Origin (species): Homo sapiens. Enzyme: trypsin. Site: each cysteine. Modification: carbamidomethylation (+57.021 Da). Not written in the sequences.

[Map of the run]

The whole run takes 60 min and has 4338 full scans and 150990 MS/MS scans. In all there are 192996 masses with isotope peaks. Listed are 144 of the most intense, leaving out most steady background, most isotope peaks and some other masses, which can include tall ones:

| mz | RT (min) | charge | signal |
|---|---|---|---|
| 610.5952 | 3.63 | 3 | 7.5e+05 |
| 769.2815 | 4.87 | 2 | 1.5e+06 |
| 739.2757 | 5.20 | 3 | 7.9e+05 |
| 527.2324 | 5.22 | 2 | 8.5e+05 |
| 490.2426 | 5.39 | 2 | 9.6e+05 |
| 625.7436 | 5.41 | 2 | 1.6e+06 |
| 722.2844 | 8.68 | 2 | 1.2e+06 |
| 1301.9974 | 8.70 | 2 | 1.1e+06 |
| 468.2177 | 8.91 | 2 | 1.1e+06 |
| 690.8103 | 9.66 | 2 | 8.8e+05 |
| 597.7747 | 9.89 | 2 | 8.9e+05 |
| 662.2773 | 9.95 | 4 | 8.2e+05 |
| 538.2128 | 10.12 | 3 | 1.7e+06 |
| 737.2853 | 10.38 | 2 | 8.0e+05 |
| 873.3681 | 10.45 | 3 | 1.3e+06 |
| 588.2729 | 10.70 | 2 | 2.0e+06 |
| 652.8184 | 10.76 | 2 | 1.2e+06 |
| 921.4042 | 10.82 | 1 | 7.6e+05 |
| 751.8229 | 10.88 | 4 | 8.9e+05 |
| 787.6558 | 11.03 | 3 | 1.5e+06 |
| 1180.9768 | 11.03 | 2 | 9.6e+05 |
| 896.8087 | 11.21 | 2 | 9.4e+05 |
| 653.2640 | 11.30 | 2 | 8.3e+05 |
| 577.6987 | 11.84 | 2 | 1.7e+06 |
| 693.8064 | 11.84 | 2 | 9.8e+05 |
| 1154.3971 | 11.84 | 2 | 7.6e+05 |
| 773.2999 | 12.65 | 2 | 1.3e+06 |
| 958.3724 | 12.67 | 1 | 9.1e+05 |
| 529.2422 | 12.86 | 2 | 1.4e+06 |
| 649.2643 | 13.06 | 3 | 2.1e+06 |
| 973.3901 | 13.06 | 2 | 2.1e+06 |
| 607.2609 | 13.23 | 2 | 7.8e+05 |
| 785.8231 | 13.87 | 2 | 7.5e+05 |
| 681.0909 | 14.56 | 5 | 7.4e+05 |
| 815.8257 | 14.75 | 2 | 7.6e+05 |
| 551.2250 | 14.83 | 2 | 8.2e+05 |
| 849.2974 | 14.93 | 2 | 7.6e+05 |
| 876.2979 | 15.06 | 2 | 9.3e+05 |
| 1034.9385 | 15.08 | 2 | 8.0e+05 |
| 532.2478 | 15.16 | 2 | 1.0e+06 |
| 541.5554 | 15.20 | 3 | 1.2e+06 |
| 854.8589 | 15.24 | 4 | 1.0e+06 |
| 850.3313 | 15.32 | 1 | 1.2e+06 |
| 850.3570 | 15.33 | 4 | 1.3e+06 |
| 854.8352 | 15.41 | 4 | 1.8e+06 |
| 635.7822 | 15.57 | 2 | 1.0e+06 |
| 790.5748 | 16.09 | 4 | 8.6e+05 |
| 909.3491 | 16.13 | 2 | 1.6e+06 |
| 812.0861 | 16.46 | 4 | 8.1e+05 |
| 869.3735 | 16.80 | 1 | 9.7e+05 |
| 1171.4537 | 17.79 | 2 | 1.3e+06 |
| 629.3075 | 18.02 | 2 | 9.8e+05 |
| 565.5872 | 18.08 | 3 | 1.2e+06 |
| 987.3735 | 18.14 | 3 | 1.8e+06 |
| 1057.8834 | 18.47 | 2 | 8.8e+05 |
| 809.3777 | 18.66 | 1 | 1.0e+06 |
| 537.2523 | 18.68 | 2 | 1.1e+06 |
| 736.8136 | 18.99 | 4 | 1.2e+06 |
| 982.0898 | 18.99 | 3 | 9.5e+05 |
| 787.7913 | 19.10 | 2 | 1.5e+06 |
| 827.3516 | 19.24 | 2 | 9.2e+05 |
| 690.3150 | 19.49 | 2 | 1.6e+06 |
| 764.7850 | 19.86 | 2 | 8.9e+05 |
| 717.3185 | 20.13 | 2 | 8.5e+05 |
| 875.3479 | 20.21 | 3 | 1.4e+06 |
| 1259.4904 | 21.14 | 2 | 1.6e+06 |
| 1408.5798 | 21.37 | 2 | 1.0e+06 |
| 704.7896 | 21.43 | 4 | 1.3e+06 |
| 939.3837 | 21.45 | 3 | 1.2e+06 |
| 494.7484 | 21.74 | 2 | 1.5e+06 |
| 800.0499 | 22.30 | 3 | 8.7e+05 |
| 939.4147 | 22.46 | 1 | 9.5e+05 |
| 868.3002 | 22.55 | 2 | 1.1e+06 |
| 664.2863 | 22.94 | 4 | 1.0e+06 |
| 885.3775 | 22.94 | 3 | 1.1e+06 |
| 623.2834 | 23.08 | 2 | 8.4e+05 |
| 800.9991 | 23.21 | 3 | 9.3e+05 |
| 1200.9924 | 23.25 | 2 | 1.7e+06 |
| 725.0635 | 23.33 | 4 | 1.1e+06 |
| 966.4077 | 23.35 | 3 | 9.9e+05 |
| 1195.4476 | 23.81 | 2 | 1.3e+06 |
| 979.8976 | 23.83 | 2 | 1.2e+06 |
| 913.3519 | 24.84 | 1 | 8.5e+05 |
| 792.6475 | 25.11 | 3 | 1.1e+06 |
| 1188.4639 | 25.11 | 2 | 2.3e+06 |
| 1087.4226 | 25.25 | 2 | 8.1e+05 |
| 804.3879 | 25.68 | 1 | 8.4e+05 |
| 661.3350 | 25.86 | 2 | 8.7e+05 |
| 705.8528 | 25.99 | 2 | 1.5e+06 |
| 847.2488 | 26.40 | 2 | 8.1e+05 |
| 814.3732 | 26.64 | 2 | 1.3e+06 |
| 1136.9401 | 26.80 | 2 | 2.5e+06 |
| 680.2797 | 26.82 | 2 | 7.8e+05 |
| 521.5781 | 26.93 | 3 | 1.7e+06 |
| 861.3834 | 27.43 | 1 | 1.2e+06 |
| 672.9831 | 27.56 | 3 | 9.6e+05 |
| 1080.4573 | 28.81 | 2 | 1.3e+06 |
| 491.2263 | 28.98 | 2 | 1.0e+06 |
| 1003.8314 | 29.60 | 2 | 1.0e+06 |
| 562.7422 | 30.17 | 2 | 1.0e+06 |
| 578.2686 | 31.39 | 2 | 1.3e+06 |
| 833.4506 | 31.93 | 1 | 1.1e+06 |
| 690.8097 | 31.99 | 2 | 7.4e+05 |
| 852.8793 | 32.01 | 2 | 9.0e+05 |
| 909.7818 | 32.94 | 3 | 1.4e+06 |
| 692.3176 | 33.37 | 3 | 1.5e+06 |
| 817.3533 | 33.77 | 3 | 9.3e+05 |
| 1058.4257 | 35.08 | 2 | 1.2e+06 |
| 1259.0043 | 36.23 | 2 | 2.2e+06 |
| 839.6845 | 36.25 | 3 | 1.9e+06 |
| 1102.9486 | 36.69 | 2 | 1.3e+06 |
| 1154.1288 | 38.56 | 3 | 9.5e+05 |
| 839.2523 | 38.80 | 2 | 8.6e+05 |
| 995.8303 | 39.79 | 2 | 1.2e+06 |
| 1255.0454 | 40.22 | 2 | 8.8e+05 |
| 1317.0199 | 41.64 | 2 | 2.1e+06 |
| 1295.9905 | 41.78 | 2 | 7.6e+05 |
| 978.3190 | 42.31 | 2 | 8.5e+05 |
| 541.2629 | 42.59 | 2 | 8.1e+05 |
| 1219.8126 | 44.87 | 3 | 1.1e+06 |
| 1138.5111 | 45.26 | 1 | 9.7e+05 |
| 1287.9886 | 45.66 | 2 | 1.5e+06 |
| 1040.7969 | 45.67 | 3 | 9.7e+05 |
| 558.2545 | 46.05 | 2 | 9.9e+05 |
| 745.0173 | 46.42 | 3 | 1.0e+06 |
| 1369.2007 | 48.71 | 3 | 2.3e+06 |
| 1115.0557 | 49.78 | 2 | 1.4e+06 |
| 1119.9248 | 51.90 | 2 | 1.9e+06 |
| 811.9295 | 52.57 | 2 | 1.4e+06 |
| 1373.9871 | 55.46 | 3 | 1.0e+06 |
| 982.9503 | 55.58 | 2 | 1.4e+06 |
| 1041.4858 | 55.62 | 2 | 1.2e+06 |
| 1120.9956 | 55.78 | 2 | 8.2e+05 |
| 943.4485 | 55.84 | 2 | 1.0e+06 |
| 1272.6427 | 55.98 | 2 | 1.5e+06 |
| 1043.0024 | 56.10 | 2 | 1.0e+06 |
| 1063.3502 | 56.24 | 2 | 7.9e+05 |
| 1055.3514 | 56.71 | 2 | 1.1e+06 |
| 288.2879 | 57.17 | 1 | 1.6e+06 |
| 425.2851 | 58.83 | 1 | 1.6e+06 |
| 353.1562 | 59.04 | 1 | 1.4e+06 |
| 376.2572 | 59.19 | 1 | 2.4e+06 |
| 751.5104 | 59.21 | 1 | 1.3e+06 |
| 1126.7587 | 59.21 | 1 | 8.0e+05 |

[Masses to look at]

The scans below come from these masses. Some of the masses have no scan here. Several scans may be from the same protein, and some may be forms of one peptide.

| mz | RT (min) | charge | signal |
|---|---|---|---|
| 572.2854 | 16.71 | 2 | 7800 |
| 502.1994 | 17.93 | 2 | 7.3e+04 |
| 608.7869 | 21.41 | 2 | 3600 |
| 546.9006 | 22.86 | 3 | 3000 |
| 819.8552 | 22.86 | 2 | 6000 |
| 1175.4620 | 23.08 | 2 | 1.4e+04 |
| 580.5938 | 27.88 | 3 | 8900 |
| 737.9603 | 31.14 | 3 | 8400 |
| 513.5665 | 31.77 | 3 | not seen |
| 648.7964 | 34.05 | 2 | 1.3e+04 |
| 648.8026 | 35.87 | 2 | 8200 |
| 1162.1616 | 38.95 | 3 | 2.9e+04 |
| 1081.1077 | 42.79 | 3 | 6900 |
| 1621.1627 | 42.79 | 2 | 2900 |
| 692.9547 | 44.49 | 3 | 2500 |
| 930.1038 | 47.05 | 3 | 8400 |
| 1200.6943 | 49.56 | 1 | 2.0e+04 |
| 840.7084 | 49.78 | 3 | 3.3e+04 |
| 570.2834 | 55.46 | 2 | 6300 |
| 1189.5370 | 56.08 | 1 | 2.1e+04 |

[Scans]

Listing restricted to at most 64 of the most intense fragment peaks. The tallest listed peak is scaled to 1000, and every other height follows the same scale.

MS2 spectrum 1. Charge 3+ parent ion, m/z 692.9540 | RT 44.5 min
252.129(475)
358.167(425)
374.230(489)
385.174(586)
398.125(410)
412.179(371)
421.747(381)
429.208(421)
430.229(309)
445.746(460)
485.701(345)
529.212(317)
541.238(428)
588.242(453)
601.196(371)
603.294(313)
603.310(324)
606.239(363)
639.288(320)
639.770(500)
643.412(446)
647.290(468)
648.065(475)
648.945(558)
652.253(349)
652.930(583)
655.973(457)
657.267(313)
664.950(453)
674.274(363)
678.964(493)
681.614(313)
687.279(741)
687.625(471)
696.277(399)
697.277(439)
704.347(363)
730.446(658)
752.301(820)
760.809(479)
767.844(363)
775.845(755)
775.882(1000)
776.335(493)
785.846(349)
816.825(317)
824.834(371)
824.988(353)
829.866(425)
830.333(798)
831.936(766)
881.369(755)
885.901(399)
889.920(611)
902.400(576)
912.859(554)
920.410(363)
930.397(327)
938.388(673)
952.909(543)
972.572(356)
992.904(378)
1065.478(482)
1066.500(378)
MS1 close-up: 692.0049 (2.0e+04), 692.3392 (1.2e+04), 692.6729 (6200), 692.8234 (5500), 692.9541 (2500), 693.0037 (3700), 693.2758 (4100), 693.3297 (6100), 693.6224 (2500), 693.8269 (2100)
Best candidate: SNNLQEDIYS(+79.97)ETSGHFR (80%) / SNNLQEDIY(+79.97)SETSGHFR (15%) / SNNLQEDIYSET(+79.97)SGHFR (5%)
Positional isomers that this scan does not fully resolve.
Identified fragments, taking the likeliest candidate: 412.179 -> b4-NH3 | 429.208 -> b4 | 603.294 -> y5 | 647.290 -> y11-H3PO4^2 | 687.279 -> p-NH3^3 | 696.277 -> y11^2 | 704.347 -> y6 | 752.301 -> y12-NH3^2 | 760.809 -> y12^2 | 775.845 -> y13-H3PO4^2 | 824.834 -> y13^2 | 881.369 -> y14^2 | 902.400 -> y8-H3PO4 | 938.388 -> y15^2 | 1065.478 -> y9-H3PO4

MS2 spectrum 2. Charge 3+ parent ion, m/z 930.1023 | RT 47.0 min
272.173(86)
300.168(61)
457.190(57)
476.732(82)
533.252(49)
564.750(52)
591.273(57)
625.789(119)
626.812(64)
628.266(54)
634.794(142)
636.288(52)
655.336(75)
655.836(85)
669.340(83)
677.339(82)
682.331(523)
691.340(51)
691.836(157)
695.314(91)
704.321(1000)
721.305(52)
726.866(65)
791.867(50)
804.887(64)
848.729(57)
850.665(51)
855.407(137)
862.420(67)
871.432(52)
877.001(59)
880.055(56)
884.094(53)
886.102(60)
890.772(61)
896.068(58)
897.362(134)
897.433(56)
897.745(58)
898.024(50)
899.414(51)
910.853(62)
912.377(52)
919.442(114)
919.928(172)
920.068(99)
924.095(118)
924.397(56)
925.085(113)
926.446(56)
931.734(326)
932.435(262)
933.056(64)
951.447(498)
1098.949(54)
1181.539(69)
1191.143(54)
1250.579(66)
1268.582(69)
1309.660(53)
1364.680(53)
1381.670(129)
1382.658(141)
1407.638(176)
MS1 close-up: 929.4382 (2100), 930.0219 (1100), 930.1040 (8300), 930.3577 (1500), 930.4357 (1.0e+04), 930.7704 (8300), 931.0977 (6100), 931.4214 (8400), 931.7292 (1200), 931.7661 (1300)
Best candidate: unidentified

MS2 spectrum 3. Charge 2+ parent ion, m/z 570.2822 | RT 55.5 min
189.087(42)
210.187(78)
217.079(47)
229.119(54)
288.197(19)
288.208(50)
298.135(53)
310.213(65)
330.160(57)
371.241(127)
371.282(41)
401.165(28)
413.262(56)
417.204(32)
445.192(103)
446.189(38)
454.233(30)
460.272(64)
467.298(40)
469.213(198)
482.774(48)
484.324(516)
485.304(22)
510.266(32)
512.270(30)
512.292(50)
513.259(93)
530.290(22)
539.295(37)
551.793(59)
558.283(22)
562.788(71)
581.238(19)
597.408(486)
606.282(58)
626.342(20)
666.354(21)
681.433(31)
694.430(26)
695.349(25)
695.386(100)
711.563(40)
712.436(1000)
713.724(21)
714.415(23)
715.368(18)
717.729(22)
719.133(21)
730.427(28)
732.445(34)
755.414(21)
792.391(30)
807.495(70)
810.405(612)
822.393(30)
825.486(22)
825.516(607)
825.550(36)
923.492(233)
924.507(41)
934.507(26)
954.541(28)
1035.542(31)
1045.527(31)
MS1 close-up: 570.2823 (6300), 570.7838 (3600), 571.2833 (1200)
Best candidate: SEIDLLT(+79.97)IR (99%)
Identified fragments: 189.087 -> a2 | 217.079 -> b2 | 229.119 -> int ID | 288.208 -> y2 | 330.160 -> b3 | 371.241 -> y3-H3PO4 | 413.262 -> y7-H3PO4^2 | 445.192 -> b4 | 469.213 -> y3 | 484.324 -> y4-H3PO4 | 558.283 -> b5 | 597.408 -> y5-H3PO4 | 695.386 -> y5 | 712.436 -> y6-H3PO4 | 792.391 -> y6-H2O | 810.405 -> y6 | 825.516 -> y7-H3PO4 | 923.492 -> y7 | 954.541 -> y8-H3PO4

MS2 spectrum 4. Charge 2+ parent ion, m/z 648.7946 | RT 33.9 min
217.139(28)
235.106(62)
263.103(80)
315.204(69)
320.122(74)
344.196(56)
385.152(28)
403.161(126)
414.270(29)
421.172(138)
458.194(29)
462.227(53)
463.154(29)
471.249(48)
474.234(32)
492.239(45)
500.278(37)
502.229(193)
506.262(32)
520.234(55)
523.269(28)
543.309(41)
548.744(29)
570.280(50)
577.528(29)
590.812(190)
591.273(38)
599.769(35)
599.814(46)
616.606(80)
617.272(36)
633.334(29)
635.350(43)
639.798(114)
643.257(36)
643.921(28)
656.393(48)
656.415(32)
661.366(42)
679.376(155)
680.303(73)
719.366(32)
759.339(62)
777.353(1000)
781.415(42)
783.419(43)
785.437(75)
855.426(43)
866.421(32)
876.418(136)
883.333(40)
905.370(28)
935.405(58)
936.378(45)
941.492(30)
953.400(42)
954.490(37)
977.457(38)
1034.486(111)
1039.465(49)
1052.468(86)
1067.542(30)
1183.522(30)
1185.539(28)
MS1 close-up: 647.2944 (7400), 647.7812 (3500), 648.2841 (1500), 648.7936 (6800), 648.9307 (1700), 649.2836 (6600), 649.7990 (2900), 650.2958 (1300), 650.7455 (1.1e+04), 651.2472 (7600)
Best candidate: LGSSS(+79.97)EIEVPAK (60%) / LGSS(+79.97)SEIEVPAK (30%)
Positional isomers that this scan does not fully resolve.
Identified fragments, taking the likeliest candidate: 315.204 -> y3 | 414.270 -> y4 | 471.249 -> y9-H3PO4^2 | 520.234 -> y9^2 | 543.309 -> y5 | 599.814 -> p-H3PO4^2 | 639.798 -> p-H2O^2 | 656.393 -> y6 | 785.437 -> y7 | 883.333 -> b8 | 935.405 -> y8-NH3 | 941.492 -> y9-H3PO4 | 1039.465 -> y9 | 1183.522 -> y11

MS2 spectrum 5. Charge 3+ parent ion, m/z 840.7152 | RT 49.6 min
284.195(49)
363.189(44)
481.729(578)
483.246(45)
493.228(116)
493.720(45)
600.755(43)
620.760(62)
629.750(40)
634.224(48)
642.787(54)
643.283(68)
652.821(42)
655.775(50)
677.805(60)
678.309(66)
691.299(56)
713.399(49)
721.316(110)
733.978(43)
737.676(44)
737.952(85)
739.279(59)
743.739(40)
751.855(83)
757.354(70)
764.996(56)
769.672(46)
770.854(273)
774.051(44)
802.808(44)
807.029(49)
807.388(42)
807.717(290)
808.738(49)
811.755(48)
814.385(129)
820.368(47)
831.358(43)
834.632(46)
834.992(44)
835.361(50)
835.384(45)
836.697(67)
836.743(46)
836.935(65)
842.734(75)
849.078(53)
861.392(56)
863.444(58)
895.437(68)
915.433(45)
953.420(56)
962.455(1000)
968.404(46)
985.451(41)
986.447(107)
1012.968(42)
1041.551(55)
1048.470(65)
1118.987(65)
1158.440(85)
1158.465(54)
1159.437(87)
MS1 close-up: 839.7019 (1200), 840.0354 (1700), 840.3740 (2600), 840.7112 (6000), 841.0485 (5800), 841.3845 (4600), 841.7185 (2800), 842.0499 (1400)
Best candidate: unidentified

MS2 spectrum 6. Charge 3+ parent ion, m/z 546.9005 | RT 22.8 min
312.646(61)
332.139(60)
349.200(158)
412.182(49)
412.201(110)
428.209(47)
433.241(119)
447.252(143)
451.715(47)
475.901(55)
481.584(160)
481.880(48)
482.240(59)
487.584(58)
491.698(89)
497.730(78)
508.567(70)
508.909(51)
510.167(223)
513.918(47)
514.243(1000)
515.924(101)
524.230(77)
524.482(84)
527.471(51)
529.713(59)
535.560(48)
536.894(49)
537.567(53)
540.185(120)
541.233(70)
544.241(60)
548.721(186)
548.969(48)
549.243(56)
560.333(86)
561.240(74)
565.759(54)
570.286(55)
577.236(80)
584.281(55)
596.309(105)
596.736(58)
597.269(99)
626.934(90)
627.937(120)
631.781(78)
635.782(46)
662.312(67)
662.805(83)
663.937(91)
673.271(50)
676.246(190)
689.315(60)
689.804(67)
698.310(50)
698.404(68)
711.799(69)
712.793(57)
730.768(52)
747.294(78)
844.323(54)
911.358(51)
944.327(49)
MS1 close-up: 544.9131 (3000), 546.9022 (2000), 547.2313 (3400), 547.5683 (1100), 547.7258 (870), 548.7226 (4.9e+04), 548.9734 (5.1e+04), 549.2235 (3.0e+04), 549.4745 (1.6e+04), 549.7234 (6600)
Best candidate: DARS(+79.97)PS(+79.97)PAHIVSNK (90%)
Identified fragments: 349.200 -> y6^2 | 412.182 -> b4-H3PO4 | 433.241 -> y8^2 | 447.252 -> y4 | 510.167 -> b4 | 514.243 -> p-H3PO4^3 | 540.185 -> b9^2 | 541.233 -> p-NH3^3 | 560.333 -> y5 | 596.736 -> b10^2 | 597.269 -> b11-H3PO4^2 | 676.246 -> b6-H3PO4 | 844.323 -> b8-H3PO4

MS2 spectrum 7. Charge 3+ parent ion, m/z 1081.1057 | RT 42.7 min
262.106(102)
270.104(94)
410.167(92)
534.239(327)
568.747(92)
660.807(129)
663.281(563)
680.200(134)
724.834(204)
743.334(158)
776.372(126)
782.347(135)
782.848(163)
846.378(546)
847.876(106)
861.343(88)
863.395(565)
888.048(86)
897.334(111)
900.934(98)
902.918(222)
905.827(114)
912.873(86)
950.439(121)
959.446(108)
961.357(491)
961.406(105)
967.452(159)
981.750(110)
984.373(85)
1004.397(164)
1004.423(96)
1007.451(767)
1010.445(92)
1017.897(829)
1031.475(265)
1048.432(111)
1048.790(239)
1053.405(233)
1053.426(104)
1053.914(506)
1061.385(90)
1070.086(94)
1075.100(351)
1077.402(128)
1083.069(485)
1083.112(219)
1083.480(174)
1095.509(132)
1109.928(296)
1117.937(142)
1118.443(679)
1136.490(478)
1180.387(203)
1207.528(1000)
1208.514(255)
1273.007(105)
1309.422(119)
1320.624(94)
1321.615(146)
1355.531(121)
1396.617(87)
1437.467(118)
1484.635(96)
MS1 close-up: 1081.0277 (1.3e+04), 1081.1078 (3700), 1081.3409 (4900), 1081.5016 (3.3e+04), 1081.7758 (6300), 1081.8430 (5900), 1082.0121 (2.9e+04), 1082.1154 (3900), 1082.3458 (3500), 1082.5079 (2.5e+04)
Best candidate: S(+79.97)APDGGDEENQEQLQDQIAEGSSIEEEEK (99%)
Identified fragments: 410.167 -> b5-H3PO4 | 534.239 -> y4 | 568.747 -> y10^2 | 660.807 -> y12^2 | 663.281 -> y5 | 680.200 -> b7 | 724.834 -> y13^2 | 776.372 -> y6 | 782.347 -> y14^2 | 782.848 -> y14^2 iso1 | 846.378 -> y15^2 | 863.395 -> y7 | 902.918 -> y16^2 | 950.439 -> y8 | 1007.451 -> y9 | 1031.475 -> y18^2 | 1048.432 -> p-H3PO4^3 | 1075.100 -> p-H2O^3 | 1095.509 -> y19^2 | 1136.490 -> y10 | 1180.387 -> b11 | 1207.528 -> y11 | 1208.514 -> y21-NH3^2 | 1309.422 -> b12 | 1320.624 -> y12 | 1437.467 -> b13

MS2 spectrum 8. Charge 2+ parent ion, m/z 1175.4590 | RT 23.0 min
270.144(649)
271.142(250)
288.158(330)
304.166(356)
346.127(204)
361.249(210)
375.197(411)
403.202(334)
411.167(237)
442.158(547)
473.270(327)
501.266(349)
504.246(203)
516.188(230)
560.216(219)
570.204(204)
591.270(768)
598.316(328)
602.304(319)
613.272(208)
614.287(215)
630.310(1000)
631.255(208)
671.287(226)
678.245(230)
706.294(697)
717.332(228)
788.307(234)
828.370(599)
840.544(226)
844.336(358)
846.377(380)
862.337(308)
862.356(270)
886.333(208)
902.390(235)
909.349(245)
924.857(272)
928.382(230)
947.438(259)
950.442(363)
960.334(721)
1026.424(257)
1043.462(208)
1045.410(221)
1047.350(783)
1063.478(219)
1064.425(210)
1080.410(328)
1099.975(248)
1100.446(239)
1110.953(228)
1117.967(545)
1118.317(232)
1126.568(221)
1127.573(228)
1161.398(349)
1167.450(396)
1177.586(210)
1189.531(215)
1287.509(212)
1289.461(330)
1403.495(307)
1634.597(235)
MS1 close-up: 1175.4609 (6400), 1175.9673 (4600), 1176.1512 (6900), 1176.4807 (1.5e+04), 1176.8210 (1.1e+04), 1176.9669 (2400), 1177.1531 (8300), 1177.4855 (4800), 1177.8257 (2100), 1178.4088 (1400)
Best candidate: SSLVNESETNQNSSS(+79.97)DSEAER (80%) / SSLVNESETNQNSS(+79.97)SDSEAER (15%)
Positional isomers that this scan does not fully resolve.
Identified fragments, taking the likeliest candidate: 270.144 -> b3-H2O | 288.158 -> b3 | 304.166 -> y2 | 375.197 -> y3 | 473.270 -> a5 | 501.266 -> b5 | 504.246 -> y4 | 591.270 -> y5 | 613.272 -> b6-NH3 | 630.310 -> b6 | 706.294 -> y6 | 717.332 -> b7 | 828.370 -> b8-H2O | 846.377 -> b8 | 862.356 -> y8-H3PO4 | 947.438 -> b9 | 960.334 -> y8 | 1043.462 -> b10-H2O | 1047.350 -> y9 | 1161.398 -> y10 | 1189.531 -> b11 | 1289.461 -> y11 | 1403.495 -> y12

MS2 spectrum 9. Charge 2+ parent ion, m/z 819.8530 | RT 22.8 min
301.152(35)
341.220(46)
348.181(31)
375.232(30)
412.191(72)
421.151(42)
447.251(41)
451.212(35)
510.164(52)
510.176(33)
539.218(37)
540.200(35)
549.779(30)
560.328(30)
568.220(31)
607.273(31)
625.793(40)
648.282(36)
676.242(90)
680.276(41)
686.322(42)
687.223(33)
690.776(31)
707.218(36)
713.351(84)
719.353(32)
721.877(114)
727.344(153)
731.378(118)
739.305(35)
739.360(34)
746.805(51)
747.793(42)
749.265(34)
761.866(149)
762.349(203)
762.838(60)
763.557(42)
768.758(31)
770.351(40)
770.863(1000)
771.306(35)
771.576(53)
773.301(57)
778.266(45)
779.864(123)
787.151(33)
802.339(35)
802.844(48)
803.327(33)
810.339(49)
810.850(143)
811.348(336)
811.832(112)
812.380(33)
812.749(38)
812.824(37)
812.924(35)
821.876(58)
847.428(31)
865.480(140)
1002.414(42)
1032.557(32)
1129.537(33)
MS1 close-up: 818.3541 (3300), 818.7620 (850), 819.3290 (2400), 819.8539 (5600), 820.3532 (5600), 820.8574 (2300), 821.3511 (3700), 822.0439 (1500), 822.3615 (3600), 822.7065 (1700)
Best candidate: DARS(+79.97)PS(+79.97)PAHIVSNK (90%)
Identified fragments: 301.152 -> int VSN | 412.191 -> b4-H3PO4 | 447.251 -> y4 | 510.176 -> b4 | 676.242 -> b6-H3PO4 | 713.351 -> y13-H3PO4^2 | 746.805 -> b13^2 | 762.349 -> y13^2 | 770.863 -> p-H3PO4^2 | 773.301 -> b7-H3PO4 | 810.850 -> p-H2O^2 | 811.348 -> p-NH3^2 | 865.480 -> y8 | 1129.537 -> y10

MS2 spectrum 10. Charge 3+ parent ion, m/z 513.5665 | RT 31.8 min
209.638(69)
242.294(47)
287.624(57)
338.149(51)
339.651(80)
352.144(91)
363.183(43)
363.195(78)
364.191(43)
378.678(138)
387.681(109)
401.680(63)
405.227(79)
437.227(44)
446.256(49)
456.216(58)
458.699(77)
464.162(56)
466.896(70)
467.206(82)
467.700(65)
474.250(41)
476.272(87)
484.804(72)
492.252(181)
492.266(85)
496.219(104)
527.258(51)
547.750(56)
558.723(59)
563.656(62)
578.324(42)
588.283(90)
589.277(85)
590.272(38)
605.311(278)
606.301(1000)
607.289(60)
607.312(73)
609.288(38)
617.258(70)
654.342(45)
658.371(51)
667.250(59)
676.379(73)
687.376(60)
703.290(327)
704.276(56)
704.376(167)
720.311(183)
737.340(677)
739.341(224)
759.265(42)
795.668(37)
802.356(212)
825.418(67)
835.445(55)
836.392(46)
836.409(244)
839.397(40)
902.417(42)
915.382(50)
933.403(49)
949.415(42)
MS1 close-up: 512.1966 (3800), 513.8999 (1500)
Best candidate: RHS(+79.97)LEVMNSMVR (99%)
Identified fragments: 287.624 -> b4^2 | 352.144 -> b5^2 | 363.195 -> b3-H3PO4 | 401.680 -> b6^2 | 405.227 -> y3 | 458.699 -> b7-NH3^2 | 464.162 -> int MNSM | 467.206 -> b7^2 | 474.250 -> y4-H2O | 476.272 -> b4-H3PO4 | 492.266 -> y4 | 588.283 -> y5-H2O | 589.277 -> y5-NH3 | 605.311 -> b5-H3PO4 | 606.301 -> y5 | 703.290 -> b5 | 704.376 -> b6-H3PO4 | 720.311 -> y6-NH3 | 737.340 -> y6 | 802.356 -> b6 | 836.409 -> y7 | 915.382 -> b7-H2O | 933.403 -> b7

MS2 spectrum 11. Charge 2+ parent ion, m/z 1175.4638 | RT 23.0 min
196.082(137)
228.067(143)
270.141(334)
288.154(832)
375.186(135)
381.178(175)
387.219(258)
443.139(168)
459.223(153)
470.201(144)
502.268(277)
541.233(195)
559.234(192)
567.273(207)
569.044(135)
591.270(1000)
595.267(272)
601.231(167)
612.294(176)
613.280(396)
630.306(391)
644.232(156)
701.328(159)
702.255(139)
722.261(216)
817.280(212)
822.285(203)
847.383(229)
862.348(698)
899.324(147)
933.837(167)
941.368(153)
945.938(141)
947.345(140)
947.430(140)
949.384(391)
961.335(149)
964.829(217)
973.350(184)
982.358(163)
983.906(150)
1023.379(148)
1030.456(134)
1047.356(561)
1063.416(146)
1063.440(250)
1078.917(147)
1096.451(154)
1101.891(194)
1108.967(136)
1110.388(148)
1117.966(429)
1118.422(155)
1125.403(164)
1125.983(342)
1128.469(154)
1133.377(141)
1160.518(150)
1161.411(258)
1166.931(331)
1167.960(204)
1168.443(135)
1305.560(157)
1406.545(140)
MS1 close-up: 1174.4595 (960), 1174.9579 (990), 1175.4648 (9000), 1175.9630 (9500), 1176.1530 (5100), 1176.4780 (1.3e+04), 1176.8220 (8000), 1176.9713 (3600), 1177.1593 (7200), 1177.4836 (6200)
Best candidate: SSLVNESETNQNSSS(+79.97)DSEAER (75%) / SSLVNESETNQNSS(+79.97)SDSEAER (15%)
Positional isomers that this scan does not fully resolve.
Identified fragments, taking the likeliest candidate: 270.141 -> b3-H2O | 288.154 -> b3 | 387.219 -> b4 | 591.270 -> y5 | 612.294 -> b6-H2O | 613.280 -> b6-NH3 | 630.306 -> b6 | 702.255 -> y12^2 | 862.348 -> y8-H3PO4 | 947.430 -> b9 | 949.384 -> y9-H3PO4 | 973.350 -> y17-H2O^2 | 982.358 -> y17^2 | 1023.379 -> y18-NH3^2 | 1047.356 -> y9 | 1063.416 -> y10-H3PO4 | 1161.411 -> y10

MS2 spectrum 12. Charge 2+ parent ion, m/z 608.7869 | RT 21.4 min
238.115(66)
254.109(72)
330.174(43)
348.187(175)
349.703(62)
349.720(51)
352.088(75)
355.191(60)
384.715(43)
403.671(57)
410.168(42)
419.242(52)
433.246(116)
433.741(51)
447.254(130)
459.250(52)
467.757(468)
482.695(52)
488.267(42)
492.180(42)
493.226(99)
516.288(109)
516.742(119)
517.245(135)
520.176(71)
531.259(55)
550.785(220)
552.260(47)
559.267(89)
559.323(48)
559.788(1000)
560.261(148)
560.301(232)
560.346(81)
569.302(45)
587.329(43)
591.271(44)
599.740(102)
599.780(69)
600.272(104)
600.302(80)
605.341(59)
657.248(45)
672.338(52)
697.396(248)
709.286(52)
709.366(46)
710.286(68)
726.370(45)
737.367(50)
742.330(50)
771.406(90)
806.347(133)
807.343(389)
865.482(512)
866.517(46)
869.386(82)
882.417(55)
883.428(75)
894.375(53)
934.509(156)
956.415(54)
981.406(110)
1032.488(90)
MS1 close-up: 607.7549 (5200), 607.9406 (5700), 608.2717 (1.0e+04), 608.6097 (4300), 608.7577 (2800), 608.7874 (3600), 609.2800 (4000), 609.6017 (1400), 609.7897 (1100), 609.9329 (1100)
Compared with scan 6, this peptide measures about 422.12 Da lighter. Recurring here: scan 6's y4, y5 and y8^2.
Best candidate: SPS(+79.97)PAHIVSNK (99%)
Identified fragments: 254.109 -> b3-H3PO4 | 330.174 -> y3-H2O | 348.187 -> y3 | 352.088 -> b3 | 384.715 -> y7^2 | 433.246 -> y8^2 | 447.254 -> y4 | 467.757 -> y9-H3PO4^2 | 492.180 -> a5 | 516.288 -> y10-H3PO4^2 | 516.742 -> y9^2 | 517.245 -> y9^2 iso1 | 520.176 -> b5 | 559.267 -> b6-H3PO4 | 559.788 -> p-H3PO4^2 | 560.346 -> y5 | 599.780 -> p-H2O^2 | 600.272 -> p-NH3^2 | 605.341 -> int PAHIVS | 672.338 -> b7-H3PO4 | 697.396 -> y6 | 771.406 -> b8-H3PO4 | 865.482 -> y8 | 869.386 -> b8 | 934.509 -> y9-H3PO4 | 956.415 -> b9 | 1032.488 -> y9

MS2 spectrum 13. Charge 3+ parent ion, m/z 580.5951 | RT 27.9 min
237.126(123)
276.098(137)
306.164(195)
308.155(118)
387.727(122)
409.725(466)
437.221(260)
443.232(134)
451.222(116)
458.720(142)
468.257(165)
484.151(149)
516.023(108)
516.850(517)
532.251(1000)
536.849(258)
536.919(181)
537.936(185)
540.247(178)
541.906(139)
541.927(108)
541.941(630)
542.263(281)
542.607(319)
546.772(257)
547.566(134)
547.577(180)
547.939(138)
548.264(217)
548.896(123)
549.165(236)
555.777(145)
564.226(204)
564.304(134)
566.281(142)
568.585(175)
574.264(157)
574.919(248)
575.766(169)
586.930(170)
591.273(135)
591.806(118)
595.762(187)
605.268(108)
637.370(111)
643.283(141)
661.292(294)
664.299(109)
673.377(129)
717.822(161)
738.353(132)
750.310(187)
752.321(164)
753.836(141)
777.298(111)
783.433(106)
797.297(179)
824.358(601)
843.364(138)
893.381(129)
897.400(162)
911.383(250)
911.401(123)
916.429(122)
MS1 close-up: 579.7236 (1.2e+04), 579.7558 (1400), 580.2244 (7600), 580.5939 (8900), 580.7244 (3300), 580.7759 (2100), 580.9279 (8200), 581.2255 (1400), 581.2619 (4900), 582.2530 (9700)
Best candidate: VHKPS(+79.97)SLSYEPEMR (45%) / VHKPSS(+79.97)LSYEPEMR (35%) / VHKPSSLS(+79.97)YEPEMR (5%)
Positional isomers that this scan does not fully resolve.
Identified fragments, taking the likeliest candidate: 306.164 -> y2 | 409.725 -> b8-H3PO4^2 | 458.720 -> b8^2 | 532.251 -> y4 | 540.247 -> b9^2 | 547.577 -> y13^3 | 547.939 -> p-H3PO4^3 | 555.777 -> b10-H3PO4^2 | 574.919 -> p-NH3^3 | 595.762 -> b10-H2O^2 | 643.283 -> y5-H2O | 661.292 -> y5 | 717.822 -> b12^2 | 752.321 -> y12^2 | 824.358 -> y6 | 893.381 -> y7-H2O | 911.401 -> y7 | 916.429 -> b8

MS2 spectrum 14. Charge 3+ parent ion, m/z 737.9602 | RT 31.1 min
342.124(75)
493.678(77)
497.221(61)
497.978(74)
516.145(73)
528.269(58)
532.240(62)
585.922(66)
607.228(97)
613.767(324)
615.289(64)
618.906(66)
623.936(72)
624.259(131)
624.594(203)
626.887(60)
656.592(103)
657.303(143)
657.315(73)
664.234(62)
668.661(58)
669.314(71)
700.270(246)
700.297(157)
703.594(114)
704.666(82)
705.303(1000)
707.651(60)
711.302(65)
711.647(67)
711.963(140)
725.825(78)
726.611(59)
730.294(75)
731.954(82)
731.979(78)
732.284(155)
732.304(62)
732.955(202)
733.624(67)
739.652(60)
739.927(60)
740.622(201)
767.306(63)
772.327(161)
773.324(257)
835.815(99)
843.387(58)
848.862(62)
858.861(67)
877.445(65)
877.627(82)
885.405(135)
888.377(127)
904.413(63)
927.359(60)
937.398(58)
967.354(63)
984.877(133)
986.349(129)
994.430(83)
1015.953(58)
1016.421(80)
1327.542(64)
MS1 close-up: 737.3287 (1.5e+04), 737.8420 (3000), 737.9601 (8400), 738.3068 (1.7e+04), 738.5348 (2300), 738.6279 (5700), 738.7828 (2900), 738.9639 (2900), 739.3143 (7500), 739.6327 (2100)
Best candidate: LMDHGQS(+79.97)HPEDIDMYSTR (90%)
Identified fragments: 493.678 -> b8^2 | 497.221 -> b4 | 613.767 -> y10^2 | 656.592 -> y16^3 | 657.303 -> y5 | 664.234 -> b11^2 | 700.270 -> y17^3 | 705.303 -> p-H3PO4^3 | 731.954 -> p-H2O^3 | 732.284 -> p-NH3^3 | 772.327 -> y6 | 885.405 -> y7 | 888.377 -> b8-H3PO4 | 986.349 -> b8

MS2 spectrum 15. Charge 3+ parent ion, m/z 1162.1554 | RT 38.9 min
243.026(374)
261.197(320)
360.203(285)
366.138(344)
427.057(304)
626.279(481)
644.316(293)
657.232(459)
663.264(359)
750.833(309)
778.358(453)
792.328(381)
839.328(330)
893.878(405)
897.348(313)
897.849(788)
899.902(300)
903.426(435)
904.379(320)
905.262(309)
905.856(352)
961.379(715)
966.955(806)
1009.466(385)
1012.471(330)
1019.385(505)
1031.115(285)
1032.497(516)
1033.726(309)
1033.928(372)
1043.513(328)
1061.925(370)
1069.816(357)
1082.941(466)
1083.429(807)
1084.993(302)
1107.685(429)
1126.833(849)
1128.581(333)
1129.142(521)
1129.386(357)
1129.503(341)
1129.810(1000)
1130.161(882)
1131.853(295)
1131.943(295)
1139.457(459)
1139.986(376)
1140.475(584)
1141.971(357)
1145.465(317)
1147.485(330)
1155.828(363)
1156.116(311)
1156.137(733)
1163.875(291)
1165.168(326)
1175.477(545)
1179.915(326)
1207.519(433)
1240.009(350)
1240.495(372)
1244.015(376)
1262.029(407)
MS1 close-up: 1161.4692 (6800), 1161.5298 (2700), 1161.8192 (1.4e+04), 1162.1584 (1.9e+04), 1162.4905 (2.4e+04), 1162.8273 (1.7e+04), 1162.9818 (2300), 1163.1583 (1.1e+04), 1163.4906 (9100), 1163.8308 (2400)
Best candidate: S(+79.97)RSAPDGGDEENQEQLQDQIAEGSSIEEEEK (55%)
Identified fragments: 663.264 -> b13-H3PO4^2 | 897.348 -> b16^2 | 961.379 -> b17^2 | 966.955 -> y17^2 | 1033.928 -> b19-H3PO4^2 | 1082.941 -> b19^2 | 1083.429 -> b11-H3PO4 | 1129.503 -> p-H3PO4^3 | 1139.457 -> b20^2 | 1156.137 -> p-H2O^3 | 1207.519 -> y11

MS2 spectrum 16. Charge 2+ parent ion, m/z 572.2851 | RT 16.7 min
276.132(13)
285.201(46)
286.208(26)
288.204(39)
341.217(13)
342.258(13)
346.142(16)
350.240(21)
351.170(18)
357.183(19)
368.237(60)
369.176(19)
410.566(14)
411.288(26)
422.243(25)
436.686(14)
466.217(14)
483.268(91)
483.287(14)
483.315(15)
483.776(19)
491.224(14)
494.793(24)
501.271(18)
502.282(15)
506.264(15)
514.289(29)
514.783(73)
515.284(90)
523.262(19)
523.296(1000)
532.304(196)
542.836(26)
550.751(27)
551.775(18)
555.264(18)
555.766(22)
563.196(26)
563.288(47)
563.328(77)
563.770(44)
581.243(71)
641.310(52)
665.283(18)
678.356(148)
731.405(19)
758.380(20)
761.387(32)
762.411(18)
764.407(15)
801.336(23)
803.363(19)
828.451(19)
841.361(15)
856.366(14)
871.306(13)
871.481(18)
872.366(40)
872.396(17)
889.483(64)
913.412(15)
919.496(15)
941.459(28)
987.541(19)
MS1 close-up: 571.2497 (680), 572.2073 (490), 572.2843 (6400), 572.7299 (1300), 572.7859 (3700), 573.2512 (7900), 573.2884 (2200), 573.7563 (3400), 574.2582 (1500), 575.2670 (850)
Best candidate: RKT(+79.97)DQFLR (99%)
Identified fragments: 276.132 -> int QF | 285.201 -> b2 | 288.204 -> y2 | 368.237 -> b3-H3PO4 | 466.217 -> b3 | 483.268 -> b4-H3PO4 | 523.296 -> p-H3PO4^2 | 563.288 -> p-H2O^2 | 563.328 -> y4 | 563.770 -> p-NH3^2 | 581.243 -> b4 | 678.356 -> y5 | 758.380 -> b6-H3PO4 | 761.387 -> y6-H3PO4 | 841.361 -> y6-H2O | 856.366 -> b6 | 871.481 -> b7-H3PO4 | 889.483 -> y7-H3PO4

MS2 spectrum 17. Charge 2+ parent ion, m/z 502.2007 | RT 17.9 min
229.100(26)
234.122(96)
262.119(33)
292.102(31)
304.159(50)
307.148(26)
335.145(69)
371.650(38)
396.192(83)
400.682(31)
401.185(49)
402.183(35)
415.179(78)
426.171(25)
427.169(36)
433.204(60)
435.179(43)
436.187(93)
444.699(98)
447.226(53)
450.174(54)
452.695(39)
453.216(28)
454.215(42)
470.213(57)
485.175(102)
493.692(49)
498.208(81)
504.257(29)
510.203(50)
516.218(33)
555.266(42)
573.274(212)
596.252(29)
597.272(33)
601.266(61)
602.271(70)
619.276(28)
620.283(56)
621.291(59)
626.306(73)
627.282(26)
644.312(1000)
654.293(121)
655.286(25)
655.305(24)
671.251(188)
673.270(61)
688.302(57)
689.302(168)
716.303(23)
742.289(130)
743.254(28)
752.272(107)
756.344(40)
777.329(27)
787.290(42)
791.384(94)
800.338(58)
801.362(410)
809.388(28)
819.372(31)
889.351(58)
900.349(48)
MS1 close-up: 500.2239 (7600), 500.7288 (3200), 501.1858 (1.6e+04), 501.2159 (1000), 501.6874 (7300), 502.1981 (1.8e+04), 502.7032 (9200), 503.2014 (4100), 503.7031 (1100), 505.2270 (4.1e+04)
Best candidate: NFAS(+79.97)GHYK (99%)
Identified fragments: 234.122 -> a2 | 262.119 -> b2 | 371.650 -> y6^2 | 396.192 -> y7-H3PO4^2 | 402.183 -> b4-H3PO4 | 447.226 -> y3 | 453.216 -> p-H3PO4^2 | 493.692 -> p-NH3^2 | 504.257 -> y4 | 573.274 -> y5-H3PO4 | 596.252 -> b6-H3PO4 | 644.312 -> y6-H3PO4 | 671.251 -> y5 | 742.289 -> y6 | 791.384 -> y7-H3PO4 | 889.351 -> y7

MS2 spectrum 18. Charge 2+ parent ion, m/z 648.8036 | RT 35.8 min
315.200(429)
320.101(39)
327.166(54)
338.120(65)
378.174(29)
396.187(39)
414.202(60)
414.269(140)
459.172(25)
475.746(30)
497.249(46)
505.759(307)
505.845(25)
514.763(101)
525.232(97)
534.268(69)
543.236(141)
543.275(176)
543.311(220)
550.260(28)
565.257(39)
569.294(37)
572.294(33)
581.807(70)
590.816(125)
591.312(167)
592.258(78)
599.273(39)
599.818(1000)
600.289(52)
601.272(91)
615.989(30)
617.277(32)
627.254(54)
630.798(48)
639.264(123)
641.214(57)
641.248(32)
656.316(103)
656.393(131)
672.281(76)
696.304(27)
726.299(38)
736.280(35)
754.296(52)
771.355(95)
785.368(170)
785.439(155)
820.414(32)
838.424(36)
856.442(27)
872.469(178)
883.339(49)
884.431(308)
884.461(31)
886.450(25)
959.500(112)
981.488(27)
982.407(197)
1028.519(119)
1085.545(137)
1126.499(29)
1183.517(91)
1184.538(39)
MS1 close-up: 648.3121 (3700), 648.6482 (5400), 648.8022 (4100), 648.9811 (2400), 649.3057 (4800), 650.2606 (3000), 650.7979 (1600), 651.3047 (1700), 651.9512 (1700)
Best candidate: LGS(+79.97)SSEIEVPAK (98%)
Identified fragments: 315.200 -> y3 | 320.101 -> b3-H2O | 327.166 -> b4-H3PO4 | 414.269 -> y4 | 514.763 -> y10-H3PO4^2 | 543.236 -> b6-H3PO4 | 543.275 -> y11-H3PO4^2 | 543.311 -> y5 | 592.258 -> y11^2 | 599.818 -> p-H3PO4^2 | 641.214 -> b6 | 656.316 -> b7-H3PO4 | 656.393 -> y6 | 726.299 -> a7 | 736.280 -> b7-H2O | 754.296 -> b7 | 785.368 -> b8-H3PO4 | 785.439 -> y7 | 872.469 -> y8 | 883.339 -> b8 | 884.431 -> b9-H3PO4 | 959.500 -> y9 | 981.488 -> b10-H3PO4 | 982.407 -> b9 | 1028.519 -> y10-H3PO4 | 1085.545 -> y11-H3PO4 | 1126.499 -> y10 | 1183.517 -> y11

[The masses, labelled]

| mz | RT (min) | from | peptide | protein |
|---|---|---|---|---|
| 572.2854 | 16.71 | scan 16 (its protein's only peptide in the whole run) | RKT(+79.97)DQFLR | COQ9 (rests on one peptide) |
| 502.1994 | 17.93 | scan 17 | NFAS(+79.97)GHYK | ANXA10 |
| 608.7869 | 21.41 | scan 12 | SPS(+79.97)PAHIVSNK | TCF7L2 |
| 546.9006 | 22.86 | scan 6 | DARS(+79.97)PS(+79.97)PAHIVSNK | TCF7L2 |
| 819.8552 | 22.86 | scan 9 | DARS(+79.97)PS(+79.97)PAHIVSNK | TCF7L2 |
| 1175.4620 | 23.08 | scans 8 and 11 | SSLVNESETNQNSSS(+79.97)DSEAER (site uncertain) | TCF7L2 |
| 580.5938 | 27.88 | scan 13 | VHKPS(+79.97)SLSYEPEMR (site uncertain) | WDFY3 |
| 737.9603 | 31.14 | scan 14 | LMDHGQS(+79.97)HPEDIDMYSTR | APOOL |
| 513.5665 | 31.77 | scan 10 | RHS(+79.97)LEVMNSMVR | PTPN14 |
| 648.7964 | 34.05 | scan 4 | LGSSS(+79.97)EIEVPAK (site uncertain) | APOOL |
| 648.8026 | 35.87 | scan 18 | LGS(+79.97)SSEIEVPAK | APOOL |
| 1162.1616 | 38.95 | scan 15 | S(+79.97)RSAPDGGDEENQEQLQDQIAEGSSIEEEEK (uncertain) | WDFY3, if the peptide is right |
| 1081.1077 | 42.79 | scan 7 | S(+79.97)APDGGDEENQEQLQDQIAEGSSIEEEEK | WDFY3 |
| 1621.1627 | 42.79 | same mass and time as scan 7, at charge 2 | S(+79.97)APDGGDEENQEQLQDQIAEGSSIEEEEK | WDFY3 |
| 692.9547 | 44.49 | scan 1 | SNNLQEDIYS(+79.97)ETSGHFR (site uncertain) | ANXA10 |
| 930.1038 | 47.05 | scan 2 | unassigned | - |
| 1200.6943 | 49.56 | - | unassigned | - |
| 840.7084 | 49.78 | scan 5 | unassigned | - |
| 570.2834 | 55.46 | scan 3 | SEIDLLT(+79.97)IR | ANXA10 |
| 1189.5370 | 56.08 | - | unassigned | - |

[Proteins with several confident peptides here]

- Scans 1, 3 and 17: 3 peptides of Annexin A10 (ANXA10, Q9UJ72). These scans cover residues 136-152, 278-286 and 303-310 of its 324 residues.
- Scans 4, 14 and 18: 2 peptides of MICOS complex subunit MIC27 (APOOL, Q6UXV4). These scans cover residues 201-212 and 250-267 of its 268 residues.
- Scans 6, 8, 9, 11 and 12: 3 peptides of Transcription factor 7-like 2 (TCF7L2, Q9NQB0). These scans cover residues 46-66 and 174-187 of its 619 residues.
- Scans 7 and 13: 2 peptides of WD repeat and FYVE domain-containing protein 3 (WDFY3, Q8IZQ1). These scans cover residues 965-978 and 2492-2520 of its 3526 residues. Scan 15 may belong here too.